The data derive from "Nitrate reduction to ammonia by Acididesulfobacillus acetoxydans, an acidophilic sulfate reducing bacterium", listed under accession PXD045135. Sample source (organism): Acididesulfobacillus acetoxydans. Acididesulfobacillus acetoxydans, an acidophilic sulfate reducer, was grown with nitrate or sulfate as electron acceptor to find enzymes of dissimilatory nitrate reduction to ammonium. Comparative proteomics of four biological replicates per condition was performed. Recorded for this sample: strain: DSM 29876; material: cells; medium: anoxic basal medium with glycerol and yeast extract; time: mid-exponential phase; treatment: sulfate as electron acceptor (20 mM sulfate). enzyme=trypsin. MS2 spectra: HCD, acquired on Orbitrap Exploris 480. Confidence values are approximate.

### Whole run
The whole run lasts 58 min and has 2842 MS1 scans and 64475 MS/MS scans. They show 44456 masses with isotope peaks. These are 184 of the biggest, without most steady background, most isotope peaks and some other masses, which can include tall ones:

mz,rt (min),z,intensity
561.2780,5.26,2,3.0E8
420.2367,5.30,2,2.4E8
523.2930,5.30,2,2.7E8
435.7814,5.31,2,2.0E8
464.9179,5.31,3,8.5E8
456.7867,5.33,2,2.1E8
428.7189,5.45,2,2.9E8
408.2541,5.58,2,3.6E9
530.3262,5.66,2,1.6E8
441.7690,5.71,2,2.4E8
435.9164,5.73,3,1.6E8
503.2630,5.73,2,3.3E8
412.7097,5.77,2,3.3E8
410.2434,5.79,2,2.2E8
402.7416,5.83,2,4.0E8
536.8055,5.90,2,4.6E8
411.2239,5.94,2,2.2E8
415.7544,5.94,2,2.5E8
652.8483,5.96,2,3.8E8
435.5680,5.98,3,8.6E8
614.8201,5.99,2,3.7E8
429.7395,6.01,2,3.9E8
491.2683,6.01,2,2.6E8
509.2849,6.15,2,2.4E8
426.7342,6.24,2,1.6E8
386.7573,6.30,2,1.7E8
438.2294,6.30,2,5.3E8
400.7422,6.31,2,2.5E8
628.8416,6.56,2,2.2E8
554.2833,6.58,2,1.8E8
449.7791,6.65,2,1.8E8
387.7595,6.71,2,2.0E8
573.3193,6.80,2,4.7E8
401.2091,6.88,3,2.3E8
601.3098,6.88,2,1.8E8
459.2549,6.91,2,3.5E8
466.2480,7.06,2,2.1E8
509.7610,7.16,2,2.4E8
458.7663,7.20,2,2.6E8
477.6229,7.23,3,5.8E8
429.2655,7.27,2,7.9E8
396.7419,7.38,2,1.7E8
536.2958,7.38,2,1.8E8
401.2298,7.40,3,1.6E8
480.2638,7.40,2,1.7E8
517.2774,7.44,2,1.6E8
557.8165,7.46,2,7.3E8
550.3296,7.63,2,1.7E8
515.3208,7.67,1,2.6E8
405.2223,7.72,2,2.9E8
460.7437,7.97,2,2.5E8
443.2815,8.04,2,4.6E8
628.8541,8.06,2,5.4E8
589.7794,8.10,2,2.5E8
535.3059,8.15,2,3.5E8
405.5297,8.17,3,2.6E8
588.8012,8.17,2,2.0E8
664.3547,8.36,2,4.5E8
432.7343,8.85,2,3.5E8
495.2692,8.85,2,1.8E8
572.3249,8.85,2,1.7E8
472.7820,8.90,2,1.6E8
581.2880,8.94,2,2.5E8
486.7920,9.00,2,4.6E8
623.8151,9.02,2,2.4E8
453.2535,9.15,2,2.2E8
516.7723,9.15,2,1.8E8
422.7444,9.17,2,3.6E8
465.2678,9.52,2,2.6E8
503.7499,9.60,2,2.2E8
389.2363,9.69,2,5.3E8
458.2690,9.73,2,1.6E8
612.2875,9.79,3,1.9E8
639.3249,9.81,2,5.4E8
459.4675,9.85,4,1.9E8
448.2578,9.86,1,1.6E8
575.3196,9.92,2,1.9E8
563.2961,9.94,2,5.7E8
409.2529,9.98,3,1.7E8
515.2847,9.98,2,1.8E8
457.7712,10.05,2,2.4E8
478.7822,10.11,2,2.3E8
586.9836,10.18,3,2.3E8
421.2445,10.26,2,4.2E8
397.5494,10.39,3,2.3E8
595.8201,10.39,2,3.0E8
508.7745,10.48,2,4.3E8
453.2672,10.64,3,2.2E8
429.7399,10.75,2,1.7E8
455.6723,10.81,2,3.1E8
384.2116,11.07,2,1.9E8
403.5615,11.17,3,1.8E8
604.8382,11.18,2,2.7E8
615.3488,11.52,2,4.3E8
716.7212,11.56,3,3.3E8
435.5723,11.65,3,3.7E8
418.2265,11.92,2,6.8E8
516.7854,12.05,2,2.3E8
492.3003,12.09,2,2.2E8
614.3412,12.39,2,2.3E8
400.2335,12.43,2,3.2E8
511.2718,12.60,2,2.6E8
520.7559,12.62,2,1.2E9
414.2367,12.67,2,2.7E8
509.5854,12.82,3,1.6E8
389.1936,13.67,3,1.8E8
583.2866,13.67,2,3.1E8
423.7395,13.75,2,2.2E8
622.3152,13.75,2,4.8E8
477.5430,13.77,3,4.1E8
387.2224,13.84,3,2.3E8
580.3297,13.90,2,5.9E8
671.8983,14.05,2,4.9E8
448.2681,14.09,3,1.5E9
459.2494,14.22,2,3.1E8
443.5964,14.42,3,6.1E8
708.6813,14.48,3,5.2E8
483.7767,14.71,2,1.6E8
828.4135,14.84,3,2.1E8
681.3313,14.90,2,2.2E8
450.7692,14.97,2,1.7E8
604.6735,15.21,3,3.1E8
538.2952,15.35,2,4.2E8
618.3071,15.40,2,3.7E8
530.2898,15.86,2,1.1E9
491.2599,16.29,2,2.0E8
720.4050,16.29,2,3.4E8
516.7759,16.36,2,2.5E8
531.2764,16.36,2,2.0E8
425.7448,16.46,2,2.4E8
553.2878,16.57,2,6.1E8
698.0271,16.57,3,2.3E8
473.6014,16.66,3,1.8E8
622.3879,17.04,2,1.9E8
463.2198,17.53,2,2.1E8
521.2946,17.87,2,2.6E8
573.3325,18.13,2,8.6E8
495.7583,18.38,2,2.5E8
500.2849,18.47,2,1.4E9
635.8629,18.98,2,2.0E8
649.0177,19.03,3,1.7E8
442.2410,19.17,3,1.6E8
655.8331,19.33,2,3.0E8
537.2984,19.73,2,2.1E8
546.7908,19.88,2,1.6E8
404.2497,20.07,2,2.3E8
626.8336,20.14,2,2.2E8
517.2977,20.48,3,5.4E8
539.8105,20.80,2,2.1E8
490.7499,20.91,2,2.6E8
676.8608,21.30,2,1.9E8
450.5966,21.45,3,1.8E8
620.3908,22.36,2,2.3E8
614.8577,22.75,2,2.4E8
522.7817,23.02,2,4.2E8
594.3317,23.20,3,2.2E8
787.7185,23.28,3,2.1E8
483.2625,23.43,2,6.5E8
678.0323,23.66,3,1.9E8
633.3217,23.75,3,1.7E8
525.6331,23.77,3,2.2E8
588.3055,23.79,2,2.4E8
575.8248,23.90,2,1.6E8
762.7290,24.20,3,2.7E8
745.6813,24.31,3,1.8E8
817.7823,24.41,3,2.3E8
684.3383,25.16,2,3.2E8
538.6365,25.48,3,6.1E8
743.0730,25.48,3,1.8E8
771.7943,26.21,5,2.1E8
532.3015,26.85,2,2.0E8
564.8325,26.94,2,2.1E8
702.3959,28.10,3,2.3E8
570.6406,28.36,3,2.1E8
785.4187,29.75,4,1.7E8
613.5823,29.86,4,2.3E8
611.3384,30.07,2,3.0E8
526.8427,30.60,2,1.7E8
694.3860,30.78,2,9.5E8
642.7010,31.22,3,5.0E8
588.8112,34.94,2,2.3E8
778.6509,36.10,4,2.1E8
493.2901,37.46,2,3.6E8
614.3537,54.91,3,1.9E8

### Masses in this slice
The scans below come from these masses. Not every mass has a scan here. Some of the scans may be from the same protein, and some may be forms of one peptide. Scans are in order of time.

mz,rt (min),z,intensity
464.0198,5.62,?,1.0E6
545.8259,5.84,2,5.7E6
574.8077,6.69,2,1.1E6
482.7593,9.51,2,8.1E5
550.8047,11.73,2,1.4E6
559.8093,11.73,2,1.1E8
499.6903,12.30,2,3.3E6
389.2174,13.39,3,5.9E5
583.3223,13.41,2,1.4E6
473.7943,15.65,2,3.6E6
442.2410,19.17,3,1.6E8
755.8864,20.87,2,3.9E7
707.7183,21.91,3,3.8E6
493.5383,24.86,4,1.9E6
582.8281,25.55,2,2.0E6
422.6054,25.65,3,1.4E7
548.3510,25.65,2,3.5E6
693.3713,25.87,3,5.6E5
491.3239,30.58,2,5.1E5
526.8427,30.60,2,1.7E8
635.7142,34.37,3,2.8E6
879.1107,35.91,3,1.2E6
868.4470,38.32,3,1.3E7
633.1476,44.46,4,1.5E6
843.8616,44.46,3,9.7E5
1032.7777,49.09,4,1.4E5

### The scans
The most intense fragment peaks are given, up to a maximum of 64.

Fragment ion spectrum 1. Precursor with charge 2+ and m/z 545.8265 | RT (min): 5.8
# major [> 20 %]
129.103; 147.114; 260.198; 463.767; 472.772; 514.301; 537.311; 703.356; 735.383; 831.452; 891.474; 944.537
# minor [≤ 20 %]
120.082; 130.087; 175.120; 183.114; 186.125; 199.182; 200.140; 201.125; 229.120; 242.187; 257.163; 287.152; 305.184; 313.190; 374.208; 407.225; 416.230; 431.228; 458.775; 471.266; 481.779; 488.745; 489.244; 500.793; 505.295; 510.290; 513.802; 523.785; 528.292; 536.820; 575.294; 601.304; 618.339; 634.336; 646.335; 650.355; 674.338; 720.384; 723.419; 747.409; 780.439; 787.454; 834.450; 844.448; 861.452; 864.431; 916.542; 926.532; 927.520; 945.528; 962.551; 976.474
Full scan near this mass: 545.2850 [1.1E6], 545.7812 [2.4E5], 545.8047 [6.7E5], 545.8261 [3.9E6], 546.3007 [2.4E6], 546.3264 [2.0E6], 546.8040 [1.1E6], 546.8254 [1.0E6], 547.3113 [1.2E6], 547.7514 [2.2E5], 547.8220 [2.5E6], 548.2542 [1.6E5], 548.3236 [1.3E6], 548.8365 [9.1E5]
Peaks accounted for:
ion	m/z
y1 +K	147.114
y2 +L	260.198
b5	575.294
b6 +A	646.335
b7 +G	703.356
b8 +K	831.452
b8++	416.230
b9 +L	944.537
b9++	472.772
y1-H2O	129.103
y1-NH3	130.087
y2-H2O	242.187
b2-NH3	287.152
b8-H2O++	407.225
b9-H2O	926.532
b9-H2O++	463.767
a6	618.339
a9	916.542
prec-H2O++	536.820
prec-NH3++	537.311
int. GK	186.125
imm. F	120.082
Proposed sequence: FREAAAGKLK (confidence 99%)
Protein: Glyceraldehyde-3-phosphate dehydrogenase (DEACI_2591, A0A8S0X5T8)
Probably co-isolated: AKGVTYAQPR (2+), giving y1 175.120, b2 200.140, b3 257.163, y4 471.266, y5 634.336, y6 735.383, y7 834.450, y8 891.474

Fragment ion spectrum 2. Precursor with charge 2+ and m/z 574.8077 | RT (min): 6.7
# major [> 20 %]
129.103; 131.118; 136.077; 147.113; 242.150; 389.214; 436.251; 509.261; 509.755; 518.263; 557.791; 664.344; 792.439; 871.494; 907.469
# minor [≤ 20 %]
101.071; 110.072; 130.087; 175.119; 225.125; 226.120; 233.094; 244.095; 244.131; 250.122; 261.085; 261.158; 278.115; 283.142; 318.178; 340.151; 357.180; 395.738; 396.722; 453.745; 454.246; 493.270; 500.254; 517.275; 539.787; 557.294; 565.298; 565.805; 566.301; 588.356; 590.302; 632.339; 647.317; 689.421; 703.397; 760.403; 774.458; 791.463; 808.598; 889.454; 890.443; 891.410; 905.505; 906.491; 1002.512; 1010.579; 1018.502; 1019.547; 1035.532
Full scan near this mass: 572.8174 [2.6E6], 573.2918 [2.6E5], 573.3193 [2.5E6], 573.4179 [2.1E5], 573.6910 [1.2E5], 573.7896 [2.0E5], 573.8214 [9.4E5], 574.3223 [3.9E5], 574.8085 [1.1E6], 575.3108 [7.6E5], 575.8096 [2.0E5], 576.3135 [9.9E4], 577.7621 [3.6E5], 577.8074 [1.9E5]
Peaks accounted for:
ion	m/z
y1 +K	147.113
y2 +N	261.158
y3 +G	318.178
y4 +A	389.214
y5 +Q	517.275
y6 +F	664.344
y7 +K	792.439
y7++	396.722
y8 +D	907.469
y9 +Q	1035.532
y9++	518.263
b2 +LQ	242.150
b3 +D	357.180
b5 +KF	632.339
b6 +Q	760.403
b9 +AGN	1002.512
y1-H2O	129.103
y1-NH3	130.087
y2-NH3	244.131
y5-NH3	500.254
y6-NH3	647.317
y8-H2O	889.454
y8-NH3	890.443
y9-NH3	1018.502
y9-H2O++	509.261
y9-NH3++	509.755
b2-NH3	225.125
b3-NH3	340.151
prec-H2O++	565.805
prec-NH3++	566.301
int. QD	244.095
imm. Q	101.071
Proposed sequence: LQDKFQAGNK (confidence 99%)
Protein: Alcohol dehydrogenase GroES-like domain protein (DEACI_1493, A0A8S0X4K0)

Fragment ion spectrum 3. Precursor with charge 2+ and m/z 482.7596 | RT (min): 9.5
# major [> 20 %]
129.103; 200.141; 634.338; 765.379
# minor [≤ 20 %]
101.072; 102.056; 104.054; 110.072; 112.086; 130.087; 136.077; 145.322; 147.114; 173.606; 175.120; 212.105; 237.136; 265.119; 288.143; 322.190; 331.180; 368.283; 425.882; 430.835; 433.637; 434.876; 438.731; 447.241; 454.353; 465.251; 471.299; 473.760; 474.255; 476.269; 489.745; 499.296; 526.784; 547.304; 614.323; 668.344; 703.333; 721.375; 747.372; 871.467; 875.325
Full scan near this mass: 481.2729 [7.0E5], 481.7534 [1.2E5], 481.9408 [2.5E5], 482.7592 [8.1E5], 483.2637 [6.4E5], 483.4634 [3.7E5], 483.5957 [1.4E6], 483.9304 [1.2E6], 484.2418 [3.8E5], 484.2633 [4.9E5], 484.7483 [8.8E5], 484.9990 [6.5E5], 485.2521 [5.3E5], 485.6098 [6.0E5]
Peaks accounted for:
ion	m/z
y1 +R	175.120
y4 +GML	476.269
y5 +A	547.304
y6 +S	634.338
y7 +M	765.379
y8++ +K	447.241
b2 +AK	200.141
b3 +M	331.180
y7-H2O	747.372
y8-NH3++	438.731
imm. M	104.054
imm. R-NH3	112.086
Proposed sequence: AKMSAGMLR (confidence 99%)
Protein: Transcriptional repressor NrdR (nrdR, A0A8S0WEE0)

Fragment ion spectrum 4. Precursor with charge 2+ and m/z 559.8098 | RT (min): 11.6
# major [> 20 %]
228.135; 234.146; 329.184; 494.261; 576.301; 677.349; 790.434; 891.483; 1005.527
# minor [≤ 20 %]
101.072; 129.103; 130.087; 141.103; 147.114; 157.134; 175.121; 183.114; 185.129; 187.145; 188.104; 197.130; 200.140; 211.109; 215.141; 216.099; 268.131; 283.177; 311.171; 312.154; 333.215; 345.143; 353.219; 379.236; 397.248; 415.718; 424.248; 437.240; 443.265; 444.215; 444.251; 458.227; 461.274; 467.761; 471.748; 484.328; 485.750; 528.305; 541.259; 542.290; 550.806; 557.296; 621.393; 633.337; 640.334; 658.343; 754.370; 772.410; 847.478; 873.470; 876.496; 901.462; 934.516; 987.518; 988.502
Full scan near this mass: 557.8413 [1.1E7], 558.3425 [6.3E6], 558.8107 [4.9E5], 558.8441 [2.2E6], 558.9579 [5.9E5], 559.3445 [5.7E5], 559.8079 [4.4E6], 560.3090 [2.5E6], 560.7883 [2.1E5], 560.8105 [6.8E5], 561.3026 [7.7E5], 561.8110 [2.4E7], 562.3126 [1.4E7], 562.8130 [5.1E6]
Peaks accounted for:
ion	m/z
y1 +K	147.114
y2 +S	234.146
y3 +V	333.215
y4 +Q	461.274
y5 +D	576.301
y6 +T	677.349
y7 +L	790.434
y8 +T	891.483
y9 +N	1005.527
b2 +IN	228.135
b3 +T	329.184
b6 +LTD	658.343
y1-H2O	129.103
y1-NH3	130.087
y4-H2O	443.265
y4-NH3	444.251
y8-H2O	873.470
y8-H2O++	437.240
y9-H2O	987.518
y9-NH3	988.502
y9-H2O++	494.261
b2-NH3	211.109
b3-H2O	311.171
b3-NH3	312.154
b6-H2O	640.334
a2	200.140
prec-H2O++	550.806
int. TL-CO	187.145
int. NT-CO	188.104
int. TL-H2O	197.130
int. TL	215.141
int. NT	216.099
int. TDQ	345.143
int. TDQV	444.215
int. LTDQ	458.227
imm. Q	101.072
Proposed sequence: INTLTDQVSK (confidence 99%)
Protein: Methyl-viologen-reducing hydrogenase, delta subunit (DEACI_4126, A0A8S0VYR2)

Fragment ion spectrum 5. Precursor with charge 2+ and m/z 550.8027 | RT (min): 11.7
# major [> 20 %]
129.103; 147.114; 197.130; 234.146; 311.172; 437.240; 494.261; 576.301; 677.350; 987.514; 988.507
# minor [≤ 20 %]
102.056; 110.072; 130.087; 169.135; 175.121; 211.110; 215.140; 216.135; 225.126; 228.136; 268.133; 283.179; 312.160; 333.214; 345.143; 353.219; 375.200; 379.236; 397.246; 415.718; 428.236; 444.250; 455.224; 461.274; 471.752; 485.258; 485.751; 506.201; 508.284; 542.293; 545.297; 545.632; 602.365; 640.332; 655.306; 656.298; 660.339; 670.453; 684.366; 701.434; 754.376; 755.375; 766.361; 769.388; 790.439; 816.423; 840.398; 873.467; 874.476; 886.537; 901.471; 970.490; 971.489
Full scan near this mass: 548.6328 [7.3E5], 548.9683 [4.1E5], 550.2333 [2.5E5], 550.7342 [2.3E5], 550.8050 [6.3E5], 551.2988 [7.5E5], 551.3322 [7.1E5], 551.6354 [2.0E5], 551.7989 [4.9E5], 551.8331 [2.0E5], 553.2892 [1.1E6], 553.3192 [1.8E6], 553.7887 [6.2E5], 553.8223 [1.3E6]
Relative to scan 4, this peptide measures about 18.01 Da lighter. Recurring here: scan 4's b2, y1, y2, y3, y4, y5, y6 and y7. Moved by the same mass: scan 4's b3 to 311.172, b6 to 640.332, y8 to 873.467, y9 to 987.514.
Peaks accounted for:
ion	m/z
y1 +K	147.114
y2 +S	234.146
y3 +V	333.214
y4 +Q	461.274
y5 +D	576.301
y6 +T	677.350
y7 +L	790.439
y8 +T[Dehydrated]	873.467
y8++	437.240
y9 +N	987.514
y9++	494.261
b2 +IN	228.136
b3 +T[Dehydrated]	311.172
b6 +LTD	640.332
y1-H2O	129.103
y1-NH3	130.087
y2-H2O	216.135
y4-NH3	444.250
y8-H2O++	428.236
y9-NH3	970.490
y9-H2O++	485.258
y9-NH3++	485.751
b2-NH3	211.110
b5-NH3	508.284
a3	283.179
prec-NH3++	542.293
int. T[Dehydrated]L-CO	169.135
int. T[Dehydrated]L	197.130
int. LT	215.140
int. TDQ	345.143
y8 M+1	874.476
y9-NH3 M+1	971.489
Proposed sequence: INT[Dehydrated]LTDQVSK (confidence 90%)
Protein: Methyl-viologen-reducing hydrogenase, delta subunit (DEACI_4126, A0A8S0VYR2)

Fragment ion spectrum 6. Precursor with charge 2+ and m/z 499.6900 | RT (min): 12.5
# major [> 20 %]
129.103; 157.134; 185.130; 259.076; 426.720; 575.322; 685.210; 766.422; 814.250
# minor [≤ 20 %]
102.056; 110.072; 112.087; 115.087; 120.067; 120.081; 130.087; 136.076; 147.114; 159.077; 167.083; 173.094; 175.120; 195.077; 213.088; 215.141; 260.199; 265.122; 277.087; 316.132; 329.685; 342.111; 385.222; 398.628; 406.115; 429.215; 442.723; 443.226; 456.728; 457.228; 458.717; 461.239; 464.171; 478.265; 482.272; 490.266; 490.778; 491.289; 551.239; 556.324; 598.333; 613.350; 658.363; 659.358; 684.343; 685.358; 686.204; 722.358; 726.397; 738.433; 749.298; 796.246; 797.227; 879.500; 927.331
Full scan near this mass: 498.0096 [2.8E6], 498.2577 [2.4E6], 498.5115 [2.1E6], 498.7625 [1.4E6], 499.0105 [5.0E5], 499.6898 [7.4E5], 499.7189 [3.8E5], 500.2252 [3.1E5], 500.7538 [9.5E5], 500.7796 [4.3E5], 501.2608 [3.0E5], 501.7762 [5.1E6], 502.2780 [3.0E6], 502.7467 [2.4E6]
Peaks accounted for: nothing assigned
Proposed sequence: unidentified

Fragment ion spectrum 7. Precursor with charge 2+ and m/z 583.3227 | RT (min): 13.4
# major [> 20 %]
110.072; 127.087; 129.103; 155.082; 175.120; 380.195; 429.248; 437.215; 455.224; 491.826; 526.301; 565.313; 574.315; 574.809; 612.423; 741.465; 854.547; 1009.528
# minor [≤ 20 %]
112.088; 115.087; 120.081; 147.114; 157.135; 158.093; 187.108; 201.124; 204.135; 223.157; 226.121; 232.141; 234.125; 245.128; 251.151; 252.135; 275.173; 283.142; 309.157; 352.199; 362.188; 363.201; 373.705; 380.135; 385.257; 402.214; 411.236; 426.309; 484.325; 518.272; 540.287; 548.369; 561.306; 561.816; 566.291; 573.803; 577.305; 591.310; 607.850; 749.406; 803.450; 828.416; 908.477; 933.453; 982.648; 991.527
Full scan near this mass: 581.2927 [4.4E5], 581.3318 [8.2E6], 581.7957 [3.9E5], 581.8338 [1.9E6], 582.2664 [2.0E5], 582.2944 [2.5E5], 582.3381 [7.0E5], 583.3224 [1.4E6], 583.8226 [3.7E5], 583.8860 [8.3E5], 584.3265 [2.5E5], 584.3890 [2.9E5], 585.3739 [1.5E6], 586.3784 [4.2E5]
Peaks accounted for:
ion	m/z
y1 +R	175.120
y3 +TS	363.201
y5 +VE	591.310
y8 +IGF	908.477
y9 +T	1009.528
b7	803.450
b9 +TS	991.527
y1-NH3	158.093
y2-NH3	245.128
b4-NH3	411.236
prec-H2O++	574.315
prec-NH3++	574.809
imm. R-NH3	112.088
imm. F	120.081
Proposed sequence: RTIGFVETSR (confidence 99%)
Protein: CobQ/CobB/MinD/ParA nucleotide binding domain protein (DEACI_4121, A0A8S0W5M2)
Probably co-isolated: AIKLEKVPLR (2+), giving y3 385.257, b4 426.309, y4 484.325, y5 612.423, y6 741.465, y7 854.547, y8 982.648

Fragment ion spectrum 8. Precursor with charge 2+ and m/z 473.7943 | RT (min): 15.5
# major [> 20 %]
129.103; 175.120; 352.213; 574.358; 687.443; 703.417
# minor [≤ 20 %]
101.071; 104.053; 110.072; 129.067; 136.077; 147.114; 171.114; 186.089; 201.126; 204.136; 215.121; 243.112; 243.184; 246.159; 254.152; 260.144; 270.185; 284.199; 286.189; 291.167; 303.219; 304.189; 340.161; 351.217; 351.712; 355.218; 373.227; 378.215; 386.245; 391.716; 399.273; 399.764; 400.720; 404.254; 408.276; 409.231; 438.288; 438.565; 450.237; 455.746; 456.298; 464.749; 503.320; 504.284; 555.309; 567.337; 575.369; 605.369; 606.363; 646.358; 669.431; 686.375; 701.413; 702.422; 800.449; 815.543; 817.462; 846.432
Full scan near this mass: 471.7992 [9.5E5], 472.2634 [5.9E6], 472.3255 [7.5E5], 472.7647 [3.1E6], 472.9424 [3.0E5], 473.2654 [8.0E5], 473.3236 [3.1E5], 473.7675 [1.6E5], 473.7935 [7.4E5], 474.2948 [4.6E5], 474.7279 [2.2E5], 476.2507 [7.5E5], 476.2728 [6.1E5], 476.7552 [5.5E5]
Peaks accounted for:
ion	m/z
y1 +K	147.114
y2 +G	204.136
y3 +S	291.167
y4 +L	404.254
y5 +V	503.320
y6 +A	574.358
y7 +I	687.443
y8 +K	815.543
y8++	408.276
b2 +MK	260.144
b3 +I	373.227
y1-H2O	129.103
y4-H2O	386.245
y7-H2O	669.431
y8-H2O++	399.273
y8-NH3++	399.764
b2-NH3	243.112
b3-H2O	355.218
int. IAV	284.199
imm. M	104.053
Proposed sequence: MKIAVLSGK (confidence 99%)
Protein: CobQ/CobB/MinD/ParA nucleotide binding domain protein (DEACI_4121, A0A8S0W5M2)

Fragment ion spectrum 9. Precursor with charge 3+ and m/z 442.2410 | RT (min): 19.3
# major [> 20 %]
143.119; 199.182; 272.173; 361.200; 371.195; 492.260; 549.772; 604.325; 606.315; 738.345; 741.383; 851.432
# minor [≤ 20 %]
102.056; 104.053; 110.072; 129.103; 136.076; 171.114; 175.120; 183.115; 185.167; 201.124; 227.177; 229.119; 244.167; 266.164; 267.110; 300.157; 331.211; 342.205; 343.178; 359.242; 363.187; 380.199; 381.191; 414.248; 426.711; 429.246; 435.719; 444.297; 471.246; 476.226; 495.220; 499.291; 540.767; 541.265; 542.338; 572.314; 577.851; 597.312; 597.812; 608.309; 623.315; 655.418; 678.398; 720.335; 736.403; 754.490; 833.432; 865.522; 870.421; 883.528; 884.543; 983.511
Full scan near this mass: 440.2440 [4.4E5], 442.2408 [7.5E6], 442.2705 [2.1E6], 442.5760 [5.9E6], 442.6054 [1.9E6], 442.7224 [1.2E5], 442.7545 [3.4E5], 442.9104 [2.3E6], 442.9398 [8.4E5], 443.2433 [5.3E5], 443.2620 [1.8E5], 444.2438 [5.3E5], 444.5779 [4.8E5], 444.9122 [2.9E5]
Peaks accounted for:
ion	m/z
y1 +R	175.120
y2 +W	361.200
y3 +D	476.226
y4 +K	604.325
y5 +H	741.383
y5++	371.195
y6 +E	870.421
y6++	435.719
y7 +L	983.511
y7++	492.260
y8++ +D	549.772
y9++ +L	606.315
b2 +IL	227.177
b3 +D	342.205
y6-H2O++	426.711
y8-H2O++	540.767
y8-NH3++	541.265
y9-H2O++	597.312
a2	199.182
int. LD-CO	201.124
int. LD	229.119
int. HK	266.164
int. EH	267.110
int. HKD	381.191
int. LDLE	471.246
int. DLEH	495.220
imm. E	102.056
imm. H	110.072
y9-H2O++ M+1	597.812
Proposed sequence: ILDLEHKDWR (confidence 99%)
Protein: Glyceraldehyde-3-phosphate dehydrogenase (DEACI_2591, A0A8S0X5T8)

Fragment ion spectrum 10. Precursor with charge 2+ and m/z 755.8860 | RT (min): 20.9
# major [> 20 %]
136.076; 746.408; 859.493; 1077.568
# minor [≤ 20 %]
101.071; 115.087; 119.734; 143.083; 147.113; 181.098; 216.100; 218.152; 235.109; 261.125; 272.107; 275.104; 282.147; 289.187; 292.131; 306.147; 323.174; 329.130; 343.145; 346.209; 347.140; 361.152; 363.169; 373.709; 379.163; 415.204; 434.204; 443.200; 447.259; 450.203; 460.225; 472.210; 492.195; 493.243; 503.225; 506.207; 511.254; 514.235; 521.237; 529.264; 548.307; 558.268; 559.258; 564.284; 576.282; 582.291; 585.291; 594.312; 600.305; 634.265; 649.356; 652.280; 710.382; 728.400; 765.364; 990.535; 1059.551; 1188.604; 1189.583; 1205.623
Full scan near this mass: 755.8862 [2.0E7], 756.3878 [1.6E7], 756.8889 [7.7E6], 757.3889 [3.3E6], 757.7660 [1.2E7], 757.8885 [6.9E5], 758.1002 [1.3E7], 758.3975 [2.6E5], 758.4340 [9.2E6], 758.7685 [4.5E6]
Peaks accounted for:
ion	m/z
y1 +K	147.113
y2 +A	218.152
y3 +A	289.187
y4 +G	346.209
y5 +T	447.259
y6 +T	548.307
y7 +T	649.356
y8 +P	746.408
y8++	373.709
y9 +I	859.493
y10 +M	990.535
y11 +S	1077.568
y12 +Q	1205.623
b2 +AA	143.083
b3 +Y	306.147
b4 +Q	434.204
b5 +S	521.237
b6 +M	652.280
b7 +I	765.364
y8-H2O	728.400
y11-H2O	1059.551
y12-NH3	1188.604
y12-H2O++	594.312
b5-H2O	503.225
b6-H2O	634.265
a2	115.087
a5	493.243
int. QS	216.100
int. AY	235.109
int. YQ	292.131
int. QSM-H2O	329.130
int. QSM	347.140
int. YQS-H2O	361.152
int. AYQ	363.169
int. YQS	379.163
int. AYQS	450.203
int. QSMI	460.225
int. PTTTGA	529.264
imm. Q	101.071
imm. Y	136.076
Proposed sequence: AAYQSMIPTTTGAAK (confidence 99%)
Protein: Glyceraldehyde-3-phosphate dehydrogenase (DEACI_2591, A0A8S0X5T8)

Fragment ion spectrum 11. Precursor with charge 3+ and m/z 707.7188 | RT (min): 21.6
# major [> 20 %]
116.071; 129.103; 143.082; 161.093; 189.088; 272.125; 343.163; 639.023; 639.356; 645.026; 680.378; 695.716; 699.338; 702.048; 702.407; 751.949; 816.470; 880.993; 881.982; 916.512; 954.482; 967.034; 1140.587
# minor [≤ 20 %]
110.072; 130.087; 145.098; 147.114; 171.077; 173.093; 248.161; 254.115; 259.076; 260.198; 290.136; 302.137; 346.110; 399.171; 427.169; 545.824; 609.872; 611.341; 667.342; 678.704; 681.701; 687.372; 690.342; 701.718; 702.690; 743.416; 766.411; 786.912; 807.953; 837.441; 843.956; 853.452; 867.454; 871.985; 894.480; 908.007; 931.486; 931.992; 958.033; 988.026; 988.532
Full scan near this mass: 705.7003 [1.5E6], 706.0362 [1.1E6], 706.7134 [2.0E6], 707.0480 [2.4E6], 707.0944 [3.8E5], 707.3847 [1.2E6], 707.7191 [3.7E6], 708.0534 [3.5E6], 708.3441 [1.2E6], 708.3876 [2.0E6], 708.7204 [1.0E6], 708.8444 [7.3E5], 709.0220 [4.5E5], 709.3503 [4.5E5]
Against scan 1, the neutral mass is about 1030.50 Da heavier. Recurring here: that scan's y1 and y2. Moved by the same mass, divided by the ion's charge: that scan's b8++ to 931.486 (b18++ here), b9++ to 988.026 (b19++ here).
Peaks accounted for:
ion	m/z
y1 +K	147.114
y2 +L	260.198
y10++	545.824
y11++ +K	609.872
y13++ +NA	702.407
y14++ +V	751.949
y15++ +E	816.470
y16++ +E	880.993
y17++ +A	916.512
y17+++	611.341
y18++ +T	967.034
y18+++	645.026
y19+++ +T	678.704
b2 +ST	189.088
b3 +T	290.136
b18++	931.486
b19++ +L	988.026
y1-H2O	129.103
y1-NH3	130.087
y15-NH3++	807.953
y16-H2O++	871.985
y18-H2O++	958.033
b2-H2O	171.077
b3-H2O	272.125
b4-H2O	343.163
a2	161.093
prec-H2O+++	701.718
prec-NH3+++	702.048
int. AA	143.082
int. TA-CO	145.098
int. TA	173.093
int. TAE	302.137
b18++ M+1	931.992
b19++ M+1	988.532
Proposed sequence: STTAEEVNAKFREAAAGKLK (confidence 99%)
Protein: Glyceraldehyde-3-phosphate dehydrogenase (DEACI_2591, A0A8S0X5T8)

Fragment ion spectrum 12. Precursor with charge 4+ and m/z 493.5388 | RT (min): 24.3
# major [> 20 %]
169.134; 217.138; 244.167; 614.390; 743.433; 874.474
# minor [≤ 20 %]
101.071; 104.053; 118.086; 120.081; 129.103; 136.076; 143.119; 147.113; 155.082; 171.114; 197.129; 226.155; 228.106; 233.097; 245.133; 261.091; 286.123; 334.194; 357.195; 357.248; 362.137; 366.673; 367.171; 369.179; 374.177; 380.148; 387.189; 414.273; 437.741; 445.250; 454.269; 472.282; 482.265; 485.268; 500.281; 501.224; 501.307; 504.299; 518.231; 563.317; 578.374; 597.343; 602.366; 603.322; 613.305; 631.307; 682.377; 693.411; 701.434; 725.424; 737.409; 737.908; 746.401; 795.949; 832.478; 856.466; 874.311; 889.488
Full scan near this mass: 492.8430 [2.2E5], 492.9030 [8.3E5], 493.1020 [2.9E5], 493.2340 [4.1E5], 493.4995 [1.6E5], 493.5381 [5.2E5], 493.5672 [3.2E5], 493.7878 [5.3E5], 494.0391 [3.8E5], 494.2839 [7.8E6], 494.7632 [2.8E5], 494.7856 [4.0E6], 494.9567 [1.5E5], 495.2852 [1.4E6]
Peaks accounted for:
ion	m/z
y1 +K	147.113
y4 +KFR	578.374
y5 +D	693.411
y7++ +WK	504.299
y10++ +NEL	682.377
y11++ +Q	746.401
y12++ +V	795.949
y13+++ +P	563.317
b2 +GL	171.114
y1-H2O	129.103
y11-H2O++	737.409
y11-NH3++	737.908
a2	143.119
imm. Q	101.071
imm. F	120.081
Proposed sequence: GLLPVQNELWKDKFRK (confidence 90%)
Protein: CobQ/CobB/MinD/ParA nucleotide binding domain protein (DEACI_4121, A0A8S0W5M2)
Probably co-isolated: IMELSGLPK (2+), giving y2 244.167, b2 245.133, y3 357.248, b3 374.177, y4 414.273, y5 501.307, y6 614.390, y7 743.433, y8 874.474

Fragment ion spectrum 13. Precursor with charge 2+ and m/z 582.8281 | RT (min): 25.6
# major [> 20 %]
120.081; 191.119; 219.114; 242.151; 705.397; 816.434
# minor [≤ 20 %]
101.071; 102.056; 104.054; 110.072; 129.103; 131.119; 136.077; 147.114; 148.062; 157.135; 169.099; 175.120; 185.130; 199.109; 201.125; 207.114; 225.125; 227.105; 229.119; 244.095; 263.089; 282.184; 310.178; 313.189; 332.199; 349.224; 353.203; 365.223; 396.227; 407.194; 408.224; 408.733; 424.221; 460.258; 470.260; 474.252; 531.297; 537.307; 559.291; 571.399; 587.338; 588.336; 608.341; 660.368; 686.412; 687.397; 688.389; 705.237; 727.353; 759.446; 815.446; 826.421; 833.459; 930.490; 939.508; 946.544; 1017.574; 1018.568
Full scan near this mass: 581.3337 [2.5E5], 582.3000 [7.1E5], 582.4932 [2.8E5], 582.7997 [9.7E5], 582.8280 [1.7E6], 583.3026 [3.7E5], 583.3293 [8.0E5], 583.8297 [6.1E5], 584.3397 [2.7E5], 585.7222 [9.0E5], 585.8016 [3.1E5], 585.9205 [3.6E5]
Peaks accounted for:
ion	m/z
y1 +K	147.114
y2 +Y	310.178
y3 +N	424.221
y4 +L	537.307
y5 +A	608.341
y6 +P	705.397
y6++	353.203
y7 +Q	833.459
y8 +L	946.544
y9 +A	1017.574
b2 +FA	219.114
b3 +L	332.199
b4 +Q	460.258
y1-H2O	129.103
y3-NH3	407.194
y7-NH3	816.434
a2	191.119
int. AL-CO	157.135
int. PA	169.099
int. AL	185.130
int. LQ	242.151
int. PAL	282.184
int. ALQ	313.189
int. PALN	396.227
int. PALNY	559.291
imm. Q	101.071
imm. F	120.081
imm. Y	136.077
Proposed sequence: FALQPALNYK (confidence 99%)
Protein: Alcohol dehydrogenase GroES-like domain protein (DEACI_1493, A0A8S0X4K0)

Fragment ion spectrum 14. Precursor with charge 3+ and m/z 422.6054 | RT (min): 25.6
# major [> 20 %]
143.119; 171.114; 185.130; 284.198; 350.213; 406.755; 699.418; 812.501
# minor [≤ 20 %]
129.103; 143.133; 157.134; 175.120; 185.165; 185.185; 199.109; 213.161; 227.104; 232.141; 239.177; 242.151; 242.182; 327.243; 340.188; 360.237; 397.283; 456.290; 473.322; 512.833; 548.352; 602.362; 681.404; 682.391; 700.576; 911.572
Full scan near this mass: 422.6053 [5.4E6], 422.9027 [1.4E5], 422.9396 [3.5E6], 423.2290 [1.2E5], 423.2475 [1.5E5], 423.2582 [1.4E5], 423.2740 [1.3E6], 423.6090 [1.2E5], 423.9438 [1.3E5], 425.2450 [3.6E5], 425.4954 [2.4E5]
Peaks accounted for:
ion	m/z
y1 +R	175.120
y2 +G	232.141
y3 +K	360.237
y4 +L	473.322
y5 +E	602.362
y6 +P	699.418
y6++	350.213
y7 +L	812.501
y7++	406.755
y8 +V	911.572
y8++	456.290
y9++ +L	512.833
y10++ +A	548.352
b2 +AV	171.114
b3 +A	242.151
y6-H2O	681.404
y6-NH3	682.391
a2	143.119
int. AL-CO	157.134
int. AL	185.130
int. LV-CO	185.165
int. PE-CO	199.109
int. LV	213.161
int. PE	227.104
int. VAL	284.198
int. LPE	340.188
int. ALVL	397.283
Proposed sequence: AVALVLPELKGR (confidence 99%)
Protein: Glyceraldehyde-3-phosphate dehydrogenase (DEACI_2591, A0A8S0X5T8)

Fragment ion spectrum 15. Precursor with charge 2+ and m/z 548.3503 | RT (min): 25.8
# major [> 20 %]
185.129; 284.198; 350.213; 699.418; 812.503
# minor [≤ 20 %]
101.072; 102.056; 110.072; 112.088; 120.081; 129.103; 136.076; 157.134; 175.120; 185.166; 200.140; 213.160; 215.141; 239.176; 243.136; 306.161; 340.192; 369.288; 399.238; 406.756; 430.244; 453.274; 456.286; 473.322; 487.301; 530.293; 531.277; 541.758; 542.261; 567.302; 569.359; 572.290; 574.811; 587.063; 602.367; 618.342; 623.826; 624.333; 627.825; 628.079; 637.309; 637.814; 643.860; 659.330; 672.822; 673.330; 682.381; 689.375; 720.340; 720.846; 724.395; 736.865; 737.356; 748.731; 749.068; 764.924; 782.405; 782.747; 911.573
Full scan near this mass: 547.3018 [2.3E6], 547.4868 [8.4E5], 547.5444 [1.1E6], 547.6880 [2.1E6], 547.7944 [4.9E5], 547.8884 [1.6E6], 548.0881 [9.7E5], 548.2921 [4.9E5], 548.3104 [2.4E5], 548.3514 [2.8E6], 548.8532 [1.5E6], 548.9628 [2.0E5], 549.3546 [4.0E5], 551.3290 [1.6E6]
Relative to scan 14, the neutral mass is about 170.11 Da lighter. The two peak together, so the shorter may have broken off the longer in the ion source. Recurring here: that scan's y4, y5, y6, y6++, y7, y7++, y8 and y8++.
Peaks accounted for:
ion	m/z
y1 +R	175.120
y4 +LKG	473.322
y5 +E	602.367
y6 +P	699.418
y6++	350.213
y7 +L	812.503
y7++	406.756
y8 +V	911.573
y8++	456.286
b2 +AL	185.129
b3 +V	284.198
a2	157.134
int. LV-CO	185.166
int. LV	213.160
int. EL-CO	215.141
int. EL	243.136
int. LPEL	453.274
imm. E	102.056
imm. R-NH3	112.088
Proposed sequence: ALVLPELKGR (confidence 99%)
Protein: Glyceraldehyde-3-phosphate dehydrogenase (DEACI_2591, A0A8S0X5T8)

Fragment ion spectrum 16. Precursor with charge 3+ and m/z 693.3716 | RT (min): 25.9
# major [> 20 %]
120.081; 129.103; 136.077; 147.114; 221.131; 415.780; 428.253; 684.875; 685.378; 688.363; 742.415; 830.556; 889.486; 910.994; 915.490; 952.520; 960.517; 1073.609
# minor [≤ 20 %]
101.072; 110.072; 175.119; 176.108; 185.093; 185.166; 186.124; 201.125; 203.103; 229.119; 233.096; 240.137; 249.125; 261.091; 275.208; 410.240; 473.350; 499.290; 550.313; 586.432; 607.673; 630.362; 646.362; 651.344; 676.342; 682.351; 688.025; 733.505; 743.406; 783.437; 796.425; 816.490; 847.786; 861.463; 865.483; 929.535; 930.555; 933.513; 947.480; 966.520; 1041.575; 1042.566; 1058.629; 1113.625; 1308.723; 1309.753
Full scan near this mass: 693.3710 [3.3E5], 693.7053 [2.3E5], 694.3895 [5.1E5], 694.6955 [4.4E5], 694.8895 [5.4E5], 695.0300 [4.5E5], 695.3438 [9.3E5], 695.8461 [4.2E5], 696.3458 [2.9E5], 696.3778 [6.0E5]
Peaks accounted for:
ion	m/z
y1 +K	147.114
y2 +K	275.208
y4 +VV	473.350
y5 +L	586.432
y6 +F	733.505
y7 +P	830.556
y7++	415.780
y11	1308.723
y13++ +EK	783.437
y15++ +TY	915.490
b2 +FT	249.125
y1-H2O	129.103
y11-NH3++	646.362
a2	221.131
imm. F	120.081
imm. Y	136.077
Proposed sequence: FTTYEKYEDAPFLVVKK (confidence 99%)
Protein: Transcriptional repressor NrdR (nrdR, A0A8S0WEE0)

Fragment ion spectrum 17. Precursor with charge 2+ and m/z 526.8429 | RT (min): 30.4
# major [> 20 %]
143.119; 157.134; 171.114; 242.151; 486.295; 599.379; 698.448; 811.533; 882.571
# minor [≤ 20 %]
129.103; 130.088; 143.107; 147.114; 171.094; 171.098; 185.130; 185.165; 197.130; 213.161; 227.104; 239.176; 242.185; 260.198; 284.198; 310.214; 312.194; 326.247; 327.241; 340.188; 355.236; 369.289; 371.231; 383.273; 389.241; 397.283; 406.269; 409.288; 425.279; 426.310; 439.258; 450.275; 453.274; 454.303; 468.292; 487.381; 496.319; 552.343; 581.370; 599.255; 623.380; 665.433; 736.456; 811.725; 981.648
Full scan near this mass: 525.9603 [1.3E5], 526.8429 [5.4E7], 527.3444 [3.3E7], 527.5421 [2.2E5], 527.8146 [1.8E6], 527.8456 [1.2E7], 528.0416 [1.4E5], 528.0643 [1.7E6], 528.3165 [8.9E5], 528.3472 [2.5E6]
Against scan 14, the neutral mass is about 213.12 Da lighter. The peaks in common include scan 14's b2 and b3. Shifted by that mass: that scan's y3 to 147.114 (y1 here), y4 to 260.198 (y2 here), y5 to 389.241 (y3 here), y6 to 486.295 (y4 here), y7 to 599.379 (y5 here).
Peaks accounted for:
ion	m/z
y1 +K	147.114
y2 +L	260.198
y3 +E	389.241
y4 +P	486.295
y5 +L	599.379
y6 +V	698.448
y7 +L	811.533
y7++	406.269
y8 +A	882.571
y9 +V	981.648
b2 +AV	171.114
b3 +A	242.151
b4 +L	355.236
b5 +V	454.303
y1-H2O	129.103
y1-NH3	130.088
y3-H2O	371.231
y5-H2O	581.370
a2	143.119
a4	327.241
a5	426.310
int. AL-CO	157.134
int. AL	185.130
int. LV-CO	185.165
int. LV	213.161
int. PE	227.104
int. VAL	284.198
int. VLP	310.214
int. LVL	326.247
int. LPE	340.188
int. ALVL	397.283
int. VLPE	439.258
int. LPEL	453.274
Proposed sequence: AVALVLPELK (confidence 99%)
Protein: Glyceraldehyde-3-phosphate dehydrogenase (DEACI_2591, A0A8S0X5T8)

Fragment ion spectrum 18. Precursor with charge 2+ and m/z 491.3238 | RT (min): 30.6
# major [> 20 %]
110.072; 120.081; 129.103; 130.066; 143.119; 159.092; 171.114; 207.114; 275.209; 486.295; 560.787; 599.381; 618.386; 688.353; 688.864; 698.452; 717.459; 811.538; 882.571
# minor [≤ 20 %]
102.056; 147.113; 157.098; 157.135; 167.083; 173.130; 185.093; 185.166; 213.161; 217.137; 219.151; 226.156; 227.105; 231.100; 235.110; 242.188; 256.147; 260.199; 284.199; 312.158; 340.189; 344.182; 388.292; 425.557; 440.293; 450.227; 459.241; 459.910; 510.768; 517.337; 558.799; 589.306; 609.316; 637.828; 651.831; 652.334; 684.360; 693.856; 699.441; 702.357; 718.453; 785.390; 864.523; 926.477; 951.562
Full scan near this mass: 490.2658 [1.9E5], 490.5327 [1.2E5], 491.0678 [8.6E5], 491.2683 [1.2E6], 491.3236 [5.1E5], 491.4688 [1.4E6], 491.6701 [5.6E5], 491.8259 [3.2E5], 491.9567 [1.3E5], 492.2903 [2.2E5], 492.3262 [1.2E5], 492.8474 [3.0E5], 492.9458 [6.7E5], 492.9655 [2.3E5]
Against scan 17, the neutral mass is about 71.04 Da lighter. The two peak together, so the shorter may have broken off the longer in the ion source. Shared peaks include scan 17's y1, y2, y4, y5, y6, y7 and y8. Moved by the same mass: scan 17's b3 to 171.114 (b2 here), b4 to 284.199 (b3 here).
Peaks accounted for:
ion	m/z
y1 +K	147.113
y2 +L	260.199
y4 +PE	486.295
y5 +L	599.381
y6 +V	698.452
y7 +L	811.538
y8 +A	882.571
b2 +VA	171.114
b3 +L	284.199
y1-H2O	129.103
y2-H2O	242.188
a2	143.119
int. LPE	340.189
imm. E	102.056
Proposed sequence: VALVLPELK (confidence 99%)
Protein: Glyceraldehyde-3-phosphate dehydrogenase (DEACI_2591, A0A8S0X5T8)

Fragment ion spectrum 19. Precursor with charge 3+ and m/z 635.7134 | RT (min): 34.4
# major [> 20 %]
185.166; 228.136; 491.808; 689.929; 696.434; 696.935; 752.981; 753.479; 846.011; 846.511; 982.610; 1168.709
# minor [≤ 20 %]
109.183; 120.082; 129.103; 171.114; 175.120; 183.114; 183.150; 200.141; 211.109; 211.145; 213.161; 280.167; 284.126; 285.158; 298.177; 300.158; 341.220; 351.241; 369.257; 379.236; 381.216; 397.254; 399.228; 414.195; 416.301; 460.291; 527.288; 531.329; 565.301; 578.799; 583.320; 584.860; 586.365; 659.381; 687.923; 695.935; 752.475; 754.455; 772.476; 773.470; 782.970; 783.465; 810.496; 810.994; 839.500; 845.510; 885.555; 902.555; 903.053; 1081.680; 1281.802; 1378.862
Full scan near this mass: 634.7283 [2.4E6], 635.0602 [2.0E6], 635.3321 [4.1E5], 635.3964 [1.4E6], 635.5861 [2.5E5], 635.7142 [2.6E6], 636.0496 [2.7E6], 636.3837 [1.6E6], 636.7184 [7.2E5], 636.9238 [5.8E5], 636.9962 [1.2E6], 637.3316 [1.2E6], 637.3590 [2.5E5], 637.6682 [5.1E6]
Peaks accounted for:
ion	m/z
y1 +R	175.120
y3 +LK	416.301
y4 +D	531.329
y5 +Q	659.381
y6 +I	772.476
y7 +I	885.555
y8 +P	982.610
y8++	491.808
y9 +V	1081.680
y10 +S	1168.709
y10++	584.860
y11 +I	1281.802
y12 +P	1378.862
y12++	689.929
y13++ +E	754.455
y14++ +G	782.970
y15++ +I	839.500
b2 +LN	228.136
b3 +I	341.220
b5 +GE	527.288
b2-NH3	211.109
b4-NH3	381.216
a2	200.141
int. IG	171.114
int. PI-CO	183.150
int. PI	211.145
int. PIS-H2O	280.167
int. GEP	284.126
int. NIG	285.158
int. PIS	298.177
int. IGE	300.158
y14++ M+1	783.465
Proposed sequence: LNIGEPISVPIIQDLKR (confidence 99%)
Protein: CobQ/CobB/MinD/ParA nucleotide binding domain protein (DEACI_4121, A0A8S0W5M2)

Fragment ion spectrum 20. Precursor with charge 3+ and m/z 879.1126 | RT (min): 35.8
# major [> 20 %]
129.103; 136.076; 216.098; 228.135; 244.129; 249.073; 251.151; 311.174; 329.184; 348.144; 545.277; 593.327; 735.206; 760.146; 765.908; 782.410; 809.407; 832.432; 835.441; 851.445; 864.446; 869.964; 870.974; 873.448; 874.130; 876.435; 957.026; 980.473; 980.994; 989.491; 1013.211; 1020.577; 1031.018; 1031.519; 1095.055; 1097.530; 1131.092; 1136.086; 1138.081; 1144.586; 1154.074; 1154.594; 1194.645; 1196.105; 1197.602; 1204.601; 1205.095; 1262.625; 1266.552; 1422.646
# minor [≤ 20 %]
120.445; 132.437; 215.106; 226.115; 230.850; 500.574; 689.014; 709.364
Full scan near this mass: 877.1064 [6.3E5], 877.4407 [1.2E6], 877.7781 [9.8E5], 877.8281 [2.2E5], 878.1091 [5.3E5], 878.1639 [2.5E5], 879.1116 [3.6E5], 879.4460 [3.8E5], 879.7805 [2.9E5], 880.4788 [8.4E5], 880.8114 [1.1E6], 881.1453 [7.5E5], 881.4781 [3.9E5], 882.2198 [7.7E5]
Peaks accounted for:
ion	m/z
y2 +DD	249.073
y3 +V	348.144
y10	1266.552
y12 +GV	1422.646
y17++	989.491
y19++ +TD	1097.530
y20++ +L	1154.074
y21++ +T	1204.601
b2 +IN	228.135
b3 +T	329.184
b19++	1095.055
b20++ +V	1144.586
y17-H2O++	980.473
y17-NH3++	980.994
b3-H2O	311.174
b20-NH3++	1136.086
prec-NH3+++	873.448
int. GSV	244.129
y21++ M+1	1205.095
Proposed sequence: INTLTDQVSKLGVWDRW[Dioxidation]GSVVDD (confidence 20%); or INTLTDQVSKLGVW[Dioxidation]DRWGSVVDD (confidence 15%)
Positional isomers that this scan does not fully resolve.
Protein: Methyl-viologen-reducing hydrogenase, delta subunit (DEACI_4126, A0A8S0VYR2), if the peptide is right

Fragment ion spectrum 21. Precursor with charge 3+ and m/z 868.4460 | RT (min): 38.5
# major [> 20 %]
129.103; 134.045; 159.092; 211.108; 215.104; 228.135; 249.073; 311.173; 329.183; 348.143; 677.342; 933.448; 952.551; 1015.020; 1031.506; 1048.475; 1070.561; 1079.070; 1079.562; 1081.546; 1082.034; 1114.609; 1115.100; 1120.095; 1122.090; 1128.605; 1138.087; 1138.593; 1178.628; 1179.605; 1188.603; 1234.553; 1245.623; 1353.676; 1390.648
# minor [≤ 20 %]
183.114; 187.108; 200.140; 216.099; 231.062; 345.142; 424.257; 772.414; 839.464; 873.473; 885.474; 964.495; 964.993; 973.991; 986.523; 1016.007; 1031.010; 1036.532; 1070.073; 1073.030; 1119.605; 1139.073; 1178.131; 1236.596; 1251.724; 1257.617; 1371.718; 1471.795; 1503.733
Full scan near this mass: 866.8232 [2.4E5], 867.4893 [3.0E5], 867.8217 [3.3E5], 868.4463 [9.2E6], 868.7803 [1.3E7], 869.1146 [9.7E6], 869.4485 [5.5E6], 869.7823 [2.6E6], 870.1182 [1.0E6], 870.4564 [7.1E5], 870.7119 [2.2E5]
Compared with scan 5, the neutral mass is about 1502.73 Da heavier. The peaks in common include that scan's b2. Shifted by that mass, divided by the ion's charge: that scan's y8++ to 1188.603 (y21++ here), y9++ to 1245.623 (y22++ here).
Peaks accounted for:
ion	m/z
y1 +D	134.045
y2 +D	249.073
y3 +V	348.143
y8	933.448
y9 +D	1048.475
y10 +W	1234.553
y12 +GV	1390.648
y13 +L	1503.733
y18++	1031.010
y19++ +T	1081.546
y20++ +L	1138.087
y21++ +T	1188.603
y22++ +N	1245.623
b2 +IN	228.135
b3 +T	329.183
b8	885.474
b19++	1079.070
b20++ +V	1128.605
b21++ +V	1178.131
y2-H2O	231.062
y17-H2O++	964.495
y17-NH3++	964.993
y19-NH3++	1073.030
y21-H2O++	1179.605
b2-NH3	211.108
b3-H2O	311.173
b4-H2O	424.257
b19-NH3++	1070.561
b20-NH3++	1120.095
a2	200.140
int. VS	187.108
int. VD	215.104
int. NT	216.099
int. TDQ	345.142
imm. W	159.092
y18++ M+1	1031.506
b19++ M+1	1079.562
y20++ M+1	1138.593
b21++ M+1	1178.628
Proposed sequence: INTLTDQVSKLGVWDRWGSVVDD (confidence 99%)
Protein: Methyl-viologen-reducing hydrogenase, delta subunit (DEACI_4126, A0A8S0VYR2)
Probably co-isolated: IKGTNPDLIWLPGYYNDDGLIVK (3+), giving b8 839.464, y8 873.473, b9 952.551, y9 1036.532, b11 1251.724, y12 1353.676

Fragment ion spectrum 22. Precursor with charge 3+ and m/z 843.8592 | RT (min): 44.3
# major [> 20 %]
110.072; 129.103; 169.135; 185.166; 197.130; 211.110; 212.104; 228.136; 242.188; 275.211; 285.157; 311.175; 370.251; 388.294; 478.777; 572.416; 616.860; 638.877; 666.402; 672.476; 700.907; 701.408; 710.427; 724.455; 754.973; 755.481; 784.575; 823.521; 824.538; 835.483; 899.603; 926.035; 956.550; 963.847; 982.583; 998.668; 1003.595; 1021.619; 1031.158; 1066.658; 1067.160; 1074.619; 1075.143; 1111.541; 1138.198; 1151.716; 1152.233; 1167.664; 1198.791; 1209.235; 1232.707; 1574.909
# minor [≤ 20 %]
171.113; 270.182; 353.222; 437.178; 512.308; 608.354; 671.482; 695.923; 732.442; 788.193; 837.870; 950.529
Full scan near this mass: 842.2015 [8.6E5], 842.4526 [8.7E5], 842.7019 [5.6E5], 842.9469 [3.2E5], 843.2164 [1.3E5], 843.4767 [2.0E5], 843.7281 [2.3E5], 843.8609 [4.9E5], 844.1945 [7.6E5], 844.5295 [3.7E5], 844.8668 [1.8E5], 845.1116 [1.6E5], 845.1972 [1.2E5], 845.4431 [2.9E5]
Peaks accounted for:
ion	m/z
y2 +KK	275.211
y3 +L	388.294
y5 +AI	572.416
y6 +V	671.482
y7 +L	784.575
y8 +D	899.603
y9 +V	998.668
y11 +SL	1198.791
y14++ +PNV	754.973
y19++	1031.158
y20++ +A	1066.658
y22++ +GL	1151.716
b2 +LN	228.136
b3 +G	285.157
b7	724.455
b8 +V	823.521
b10 +PT	1021.619
b12 +PN	1232.707
b12++	616.860
b13++ +V	666.402
y1-H2O	129.103
b2-NH3	211.110
b10-H2O	1003.595
b12-NH3++	608.354
b14-H2O++	700.907
b14-NH3++	701.408
prec-H2O+++	837.870
int. VP-CO	169.135
int. GL	171.113
int. VP	197.130
int. PN	212.104
int. LK	242.188
int. PNV	311.175
y14++ M+1	755.481
y20++ M+1	1067.160
Proposed sequence: LNGLAVRVPTPNVSLVDLVAILKK (confidence 99%)
Protein: Glyceraldehyde-3-phosphate dehydrogenase (DEACI_2591, A0A8S0X5T8)

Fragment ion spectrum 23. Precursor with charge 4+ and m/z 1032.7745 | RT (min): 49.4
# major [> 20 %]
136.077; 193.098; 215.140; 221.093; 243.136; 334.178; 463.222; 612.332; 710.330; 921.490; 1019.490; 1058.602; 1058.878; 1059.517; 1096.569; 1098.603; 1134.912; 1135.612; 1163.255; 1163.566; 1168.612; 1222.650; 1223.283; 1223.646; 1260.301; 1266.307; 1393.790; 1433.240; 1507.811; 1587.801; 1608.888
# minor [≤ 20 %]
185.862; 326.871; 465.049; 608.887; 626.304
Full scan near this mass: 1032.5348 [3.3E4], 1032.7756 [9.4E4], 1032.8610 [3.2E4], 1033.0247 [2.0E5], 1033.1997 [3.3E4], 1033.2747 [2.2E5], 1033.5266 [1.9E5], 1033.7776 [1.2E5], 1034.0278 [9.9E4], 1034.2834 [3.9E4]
Peaks accounted for:
ion	m/z
y8	921.490
y10 +TI	1135.612
y11 +S	1222.650
y14 +DGL	1507.811
b2 +GY	221.093
b3 +L	334.178
b4 +E	463.222
a2	193.098
imm. Y	136.077
y11 M+1	1223.646
Proposed sequence: GYLEYTDLPLVSHDFNGNQASSIVDGLSTIMLGDKMVK (confidence 60%)
Protein: Glyceraldehyde-3-phosphate dehydrogenase (DEACI_2591, A0A8S0X5T8), if the peptide is right

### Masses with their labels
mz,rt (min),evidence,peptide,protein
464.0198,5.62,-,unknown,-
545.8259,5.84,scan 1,FREAAAGKLK,Glyceraldehyde-3-phosphate dehydrogenase (A0A8S0X5T8)
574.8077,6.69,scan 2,LQDKFQAGNK,Alcohol dehydrogenase GroES-like domain protein (A0A8S0X4K0)
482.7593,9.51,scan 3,AKMSAGMLR,nrdR
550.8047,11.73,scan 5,INT[Dehydrated]LTDQVSK,"Methyl-viologen-reducing hydrogenase, delta subunit (A0A8S0VYR2)"
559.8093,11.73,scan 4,INTLTDQVSK,"Methyl-viologen-reducing hydrogenase, delta subunit (A0A8S0VYR2)"
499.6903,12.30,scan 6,unknown,-
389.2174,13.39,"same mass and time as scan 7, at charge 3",RTIGFVETSR,CobQ/CobB/MinD/ParA nucleotide binding domain protein (A0A8S0W5M2)
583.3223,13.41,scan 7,RTIGFVETSR,CobQ/CobB/MinD/ParA nucleotide binding domain protein (A0A8S0W5M2)
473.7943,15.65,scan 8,MKIAVLSGK,CobQ/CobB/MinD/ParA nucleotide binding domain protein (A0A8S0W5M2)
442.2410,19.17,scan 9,ILDLEHKDWR,Glyceraldehyde-3-phosphate dehydrogenase (A0A8S0X5T8)
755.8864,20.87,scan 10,AAYQSMIPTTTGAAK,Glyceraldehyde-3-phosphate dehydrogenase (A0A8S0X5T8)
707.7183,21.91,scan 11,STTAEEVNAKFREAAAGKLK,Glyceraldehyde-3-phosphate dehydrogenase (A0A8S0X5T8)
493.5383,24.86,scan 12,GLLPVQNELWKDKFRK,CobQ/CobB/MinD/ParA nucleotide binding domain protein (A0A8S0W5M2)
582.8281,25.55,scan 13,FALQPALNYK,Alcohol dehydrogenase GroES-like domain protein (A0A8S0X4K0)
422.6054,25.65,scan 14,AVALVLPELKGR,Glyceraldehyde-3-phosphate dehydrogenase (A0A8S0X5T8)
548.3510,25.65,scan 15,ALVLPELKGR,Glyceraldehyde-3-phosphate dehydrogenase (A0A8S0X5T8)
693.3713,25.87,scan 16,FTTYEKYEDAPFLVVKK,nrdR
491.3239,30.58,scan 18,VALVLPELK,Glyceraldehyde-3-phosphate dehydrogenase (A0A8S0X5T8)
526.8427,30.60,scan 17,AVALVLPELK,Glyceraldehyde-3-phosphate dehydrogenase (A0A8S0X5T8)
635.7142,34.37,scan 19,LNIGEPISVPIIQDLKR,CobQ/CobB/MinD/ParA nucleotide binding domain protein (A0A8S0W5M2)
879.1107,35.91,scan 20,INTLTDQVSKLGVWDRW[Dioxidation]GSVVDD (only a guess),"Methyl-viologen-reducing hydrogenase, delta subunit (A0A8S0VYR2), if the peptide is right"
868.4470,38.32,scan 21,INTLTDQVSKLGVWDRWGSVVDD,"Methyl-viologen-reducing hydrogenase, delta subunit (A0A8S0VYR2)"
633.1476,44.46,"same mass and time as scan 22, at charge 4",LNGLAVRVPTPNVSLVDLVAILKK,Glyceraldehyde-3-phosphate dehydrogenase (A0A8S0X5T8)
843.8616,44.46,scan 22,LNGLAVRVPTPNVSLVDLVAILKK,Glyceraldehyde-3-phosphate dehydrogenase (A0A8S0X5T8)
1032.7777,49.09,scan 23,GYLEYTDLPLVSHDFNGNQASSIVDGLSTIMLGDKMVK (uncertain),"Glyceraldehyde-3-phosphate dehydrogenase (A0A8S0X5T8), if the peptide is right"

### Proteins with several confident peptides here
- Scans 1, 9, 10, 11, 14, 15, 17, 18 and 22: 9 peptides of Glyceraldehyde-3-phosphate dehydrogenase (DEACI_2591, A0A8S0X5T8). These scans cover residues 188-197 and 201-271 of its 336 residues. Scan 23 may belong here too.
- Scans 2 and 13: 2 peptides of Alcohol dehydrogenase GroES-like domain protein (DEACI_1493, A0A8S0X4K0). These scans cover residues 81-100 of its 418 residues.
- Scans 3 and 16: 2 peptides of Transcriptional repressor NrdR (nrdR, A0A8S0WEE0). These scans cover residues 38-54 and 64-72 of its 155 residues.
- Scans 4, 5 and 21: 2 peptides of Methyl-viologen-reducing hydrogenase, delta subunit (DEACI_4126, A0A8S0VYR2). These scans cover residues 125-147 of its 147 residues. Scan 20 may belong here too.
- Scans 7, 8, 12 and 19: 4 peptides of CobQ/CobB/MinD/ParA nucleotide binding domain protein (DEACI_4121, A0A8S0W5M2). These scans cover residues 1-9, 115-124, 133-149 and 249-264 of its 274 residues.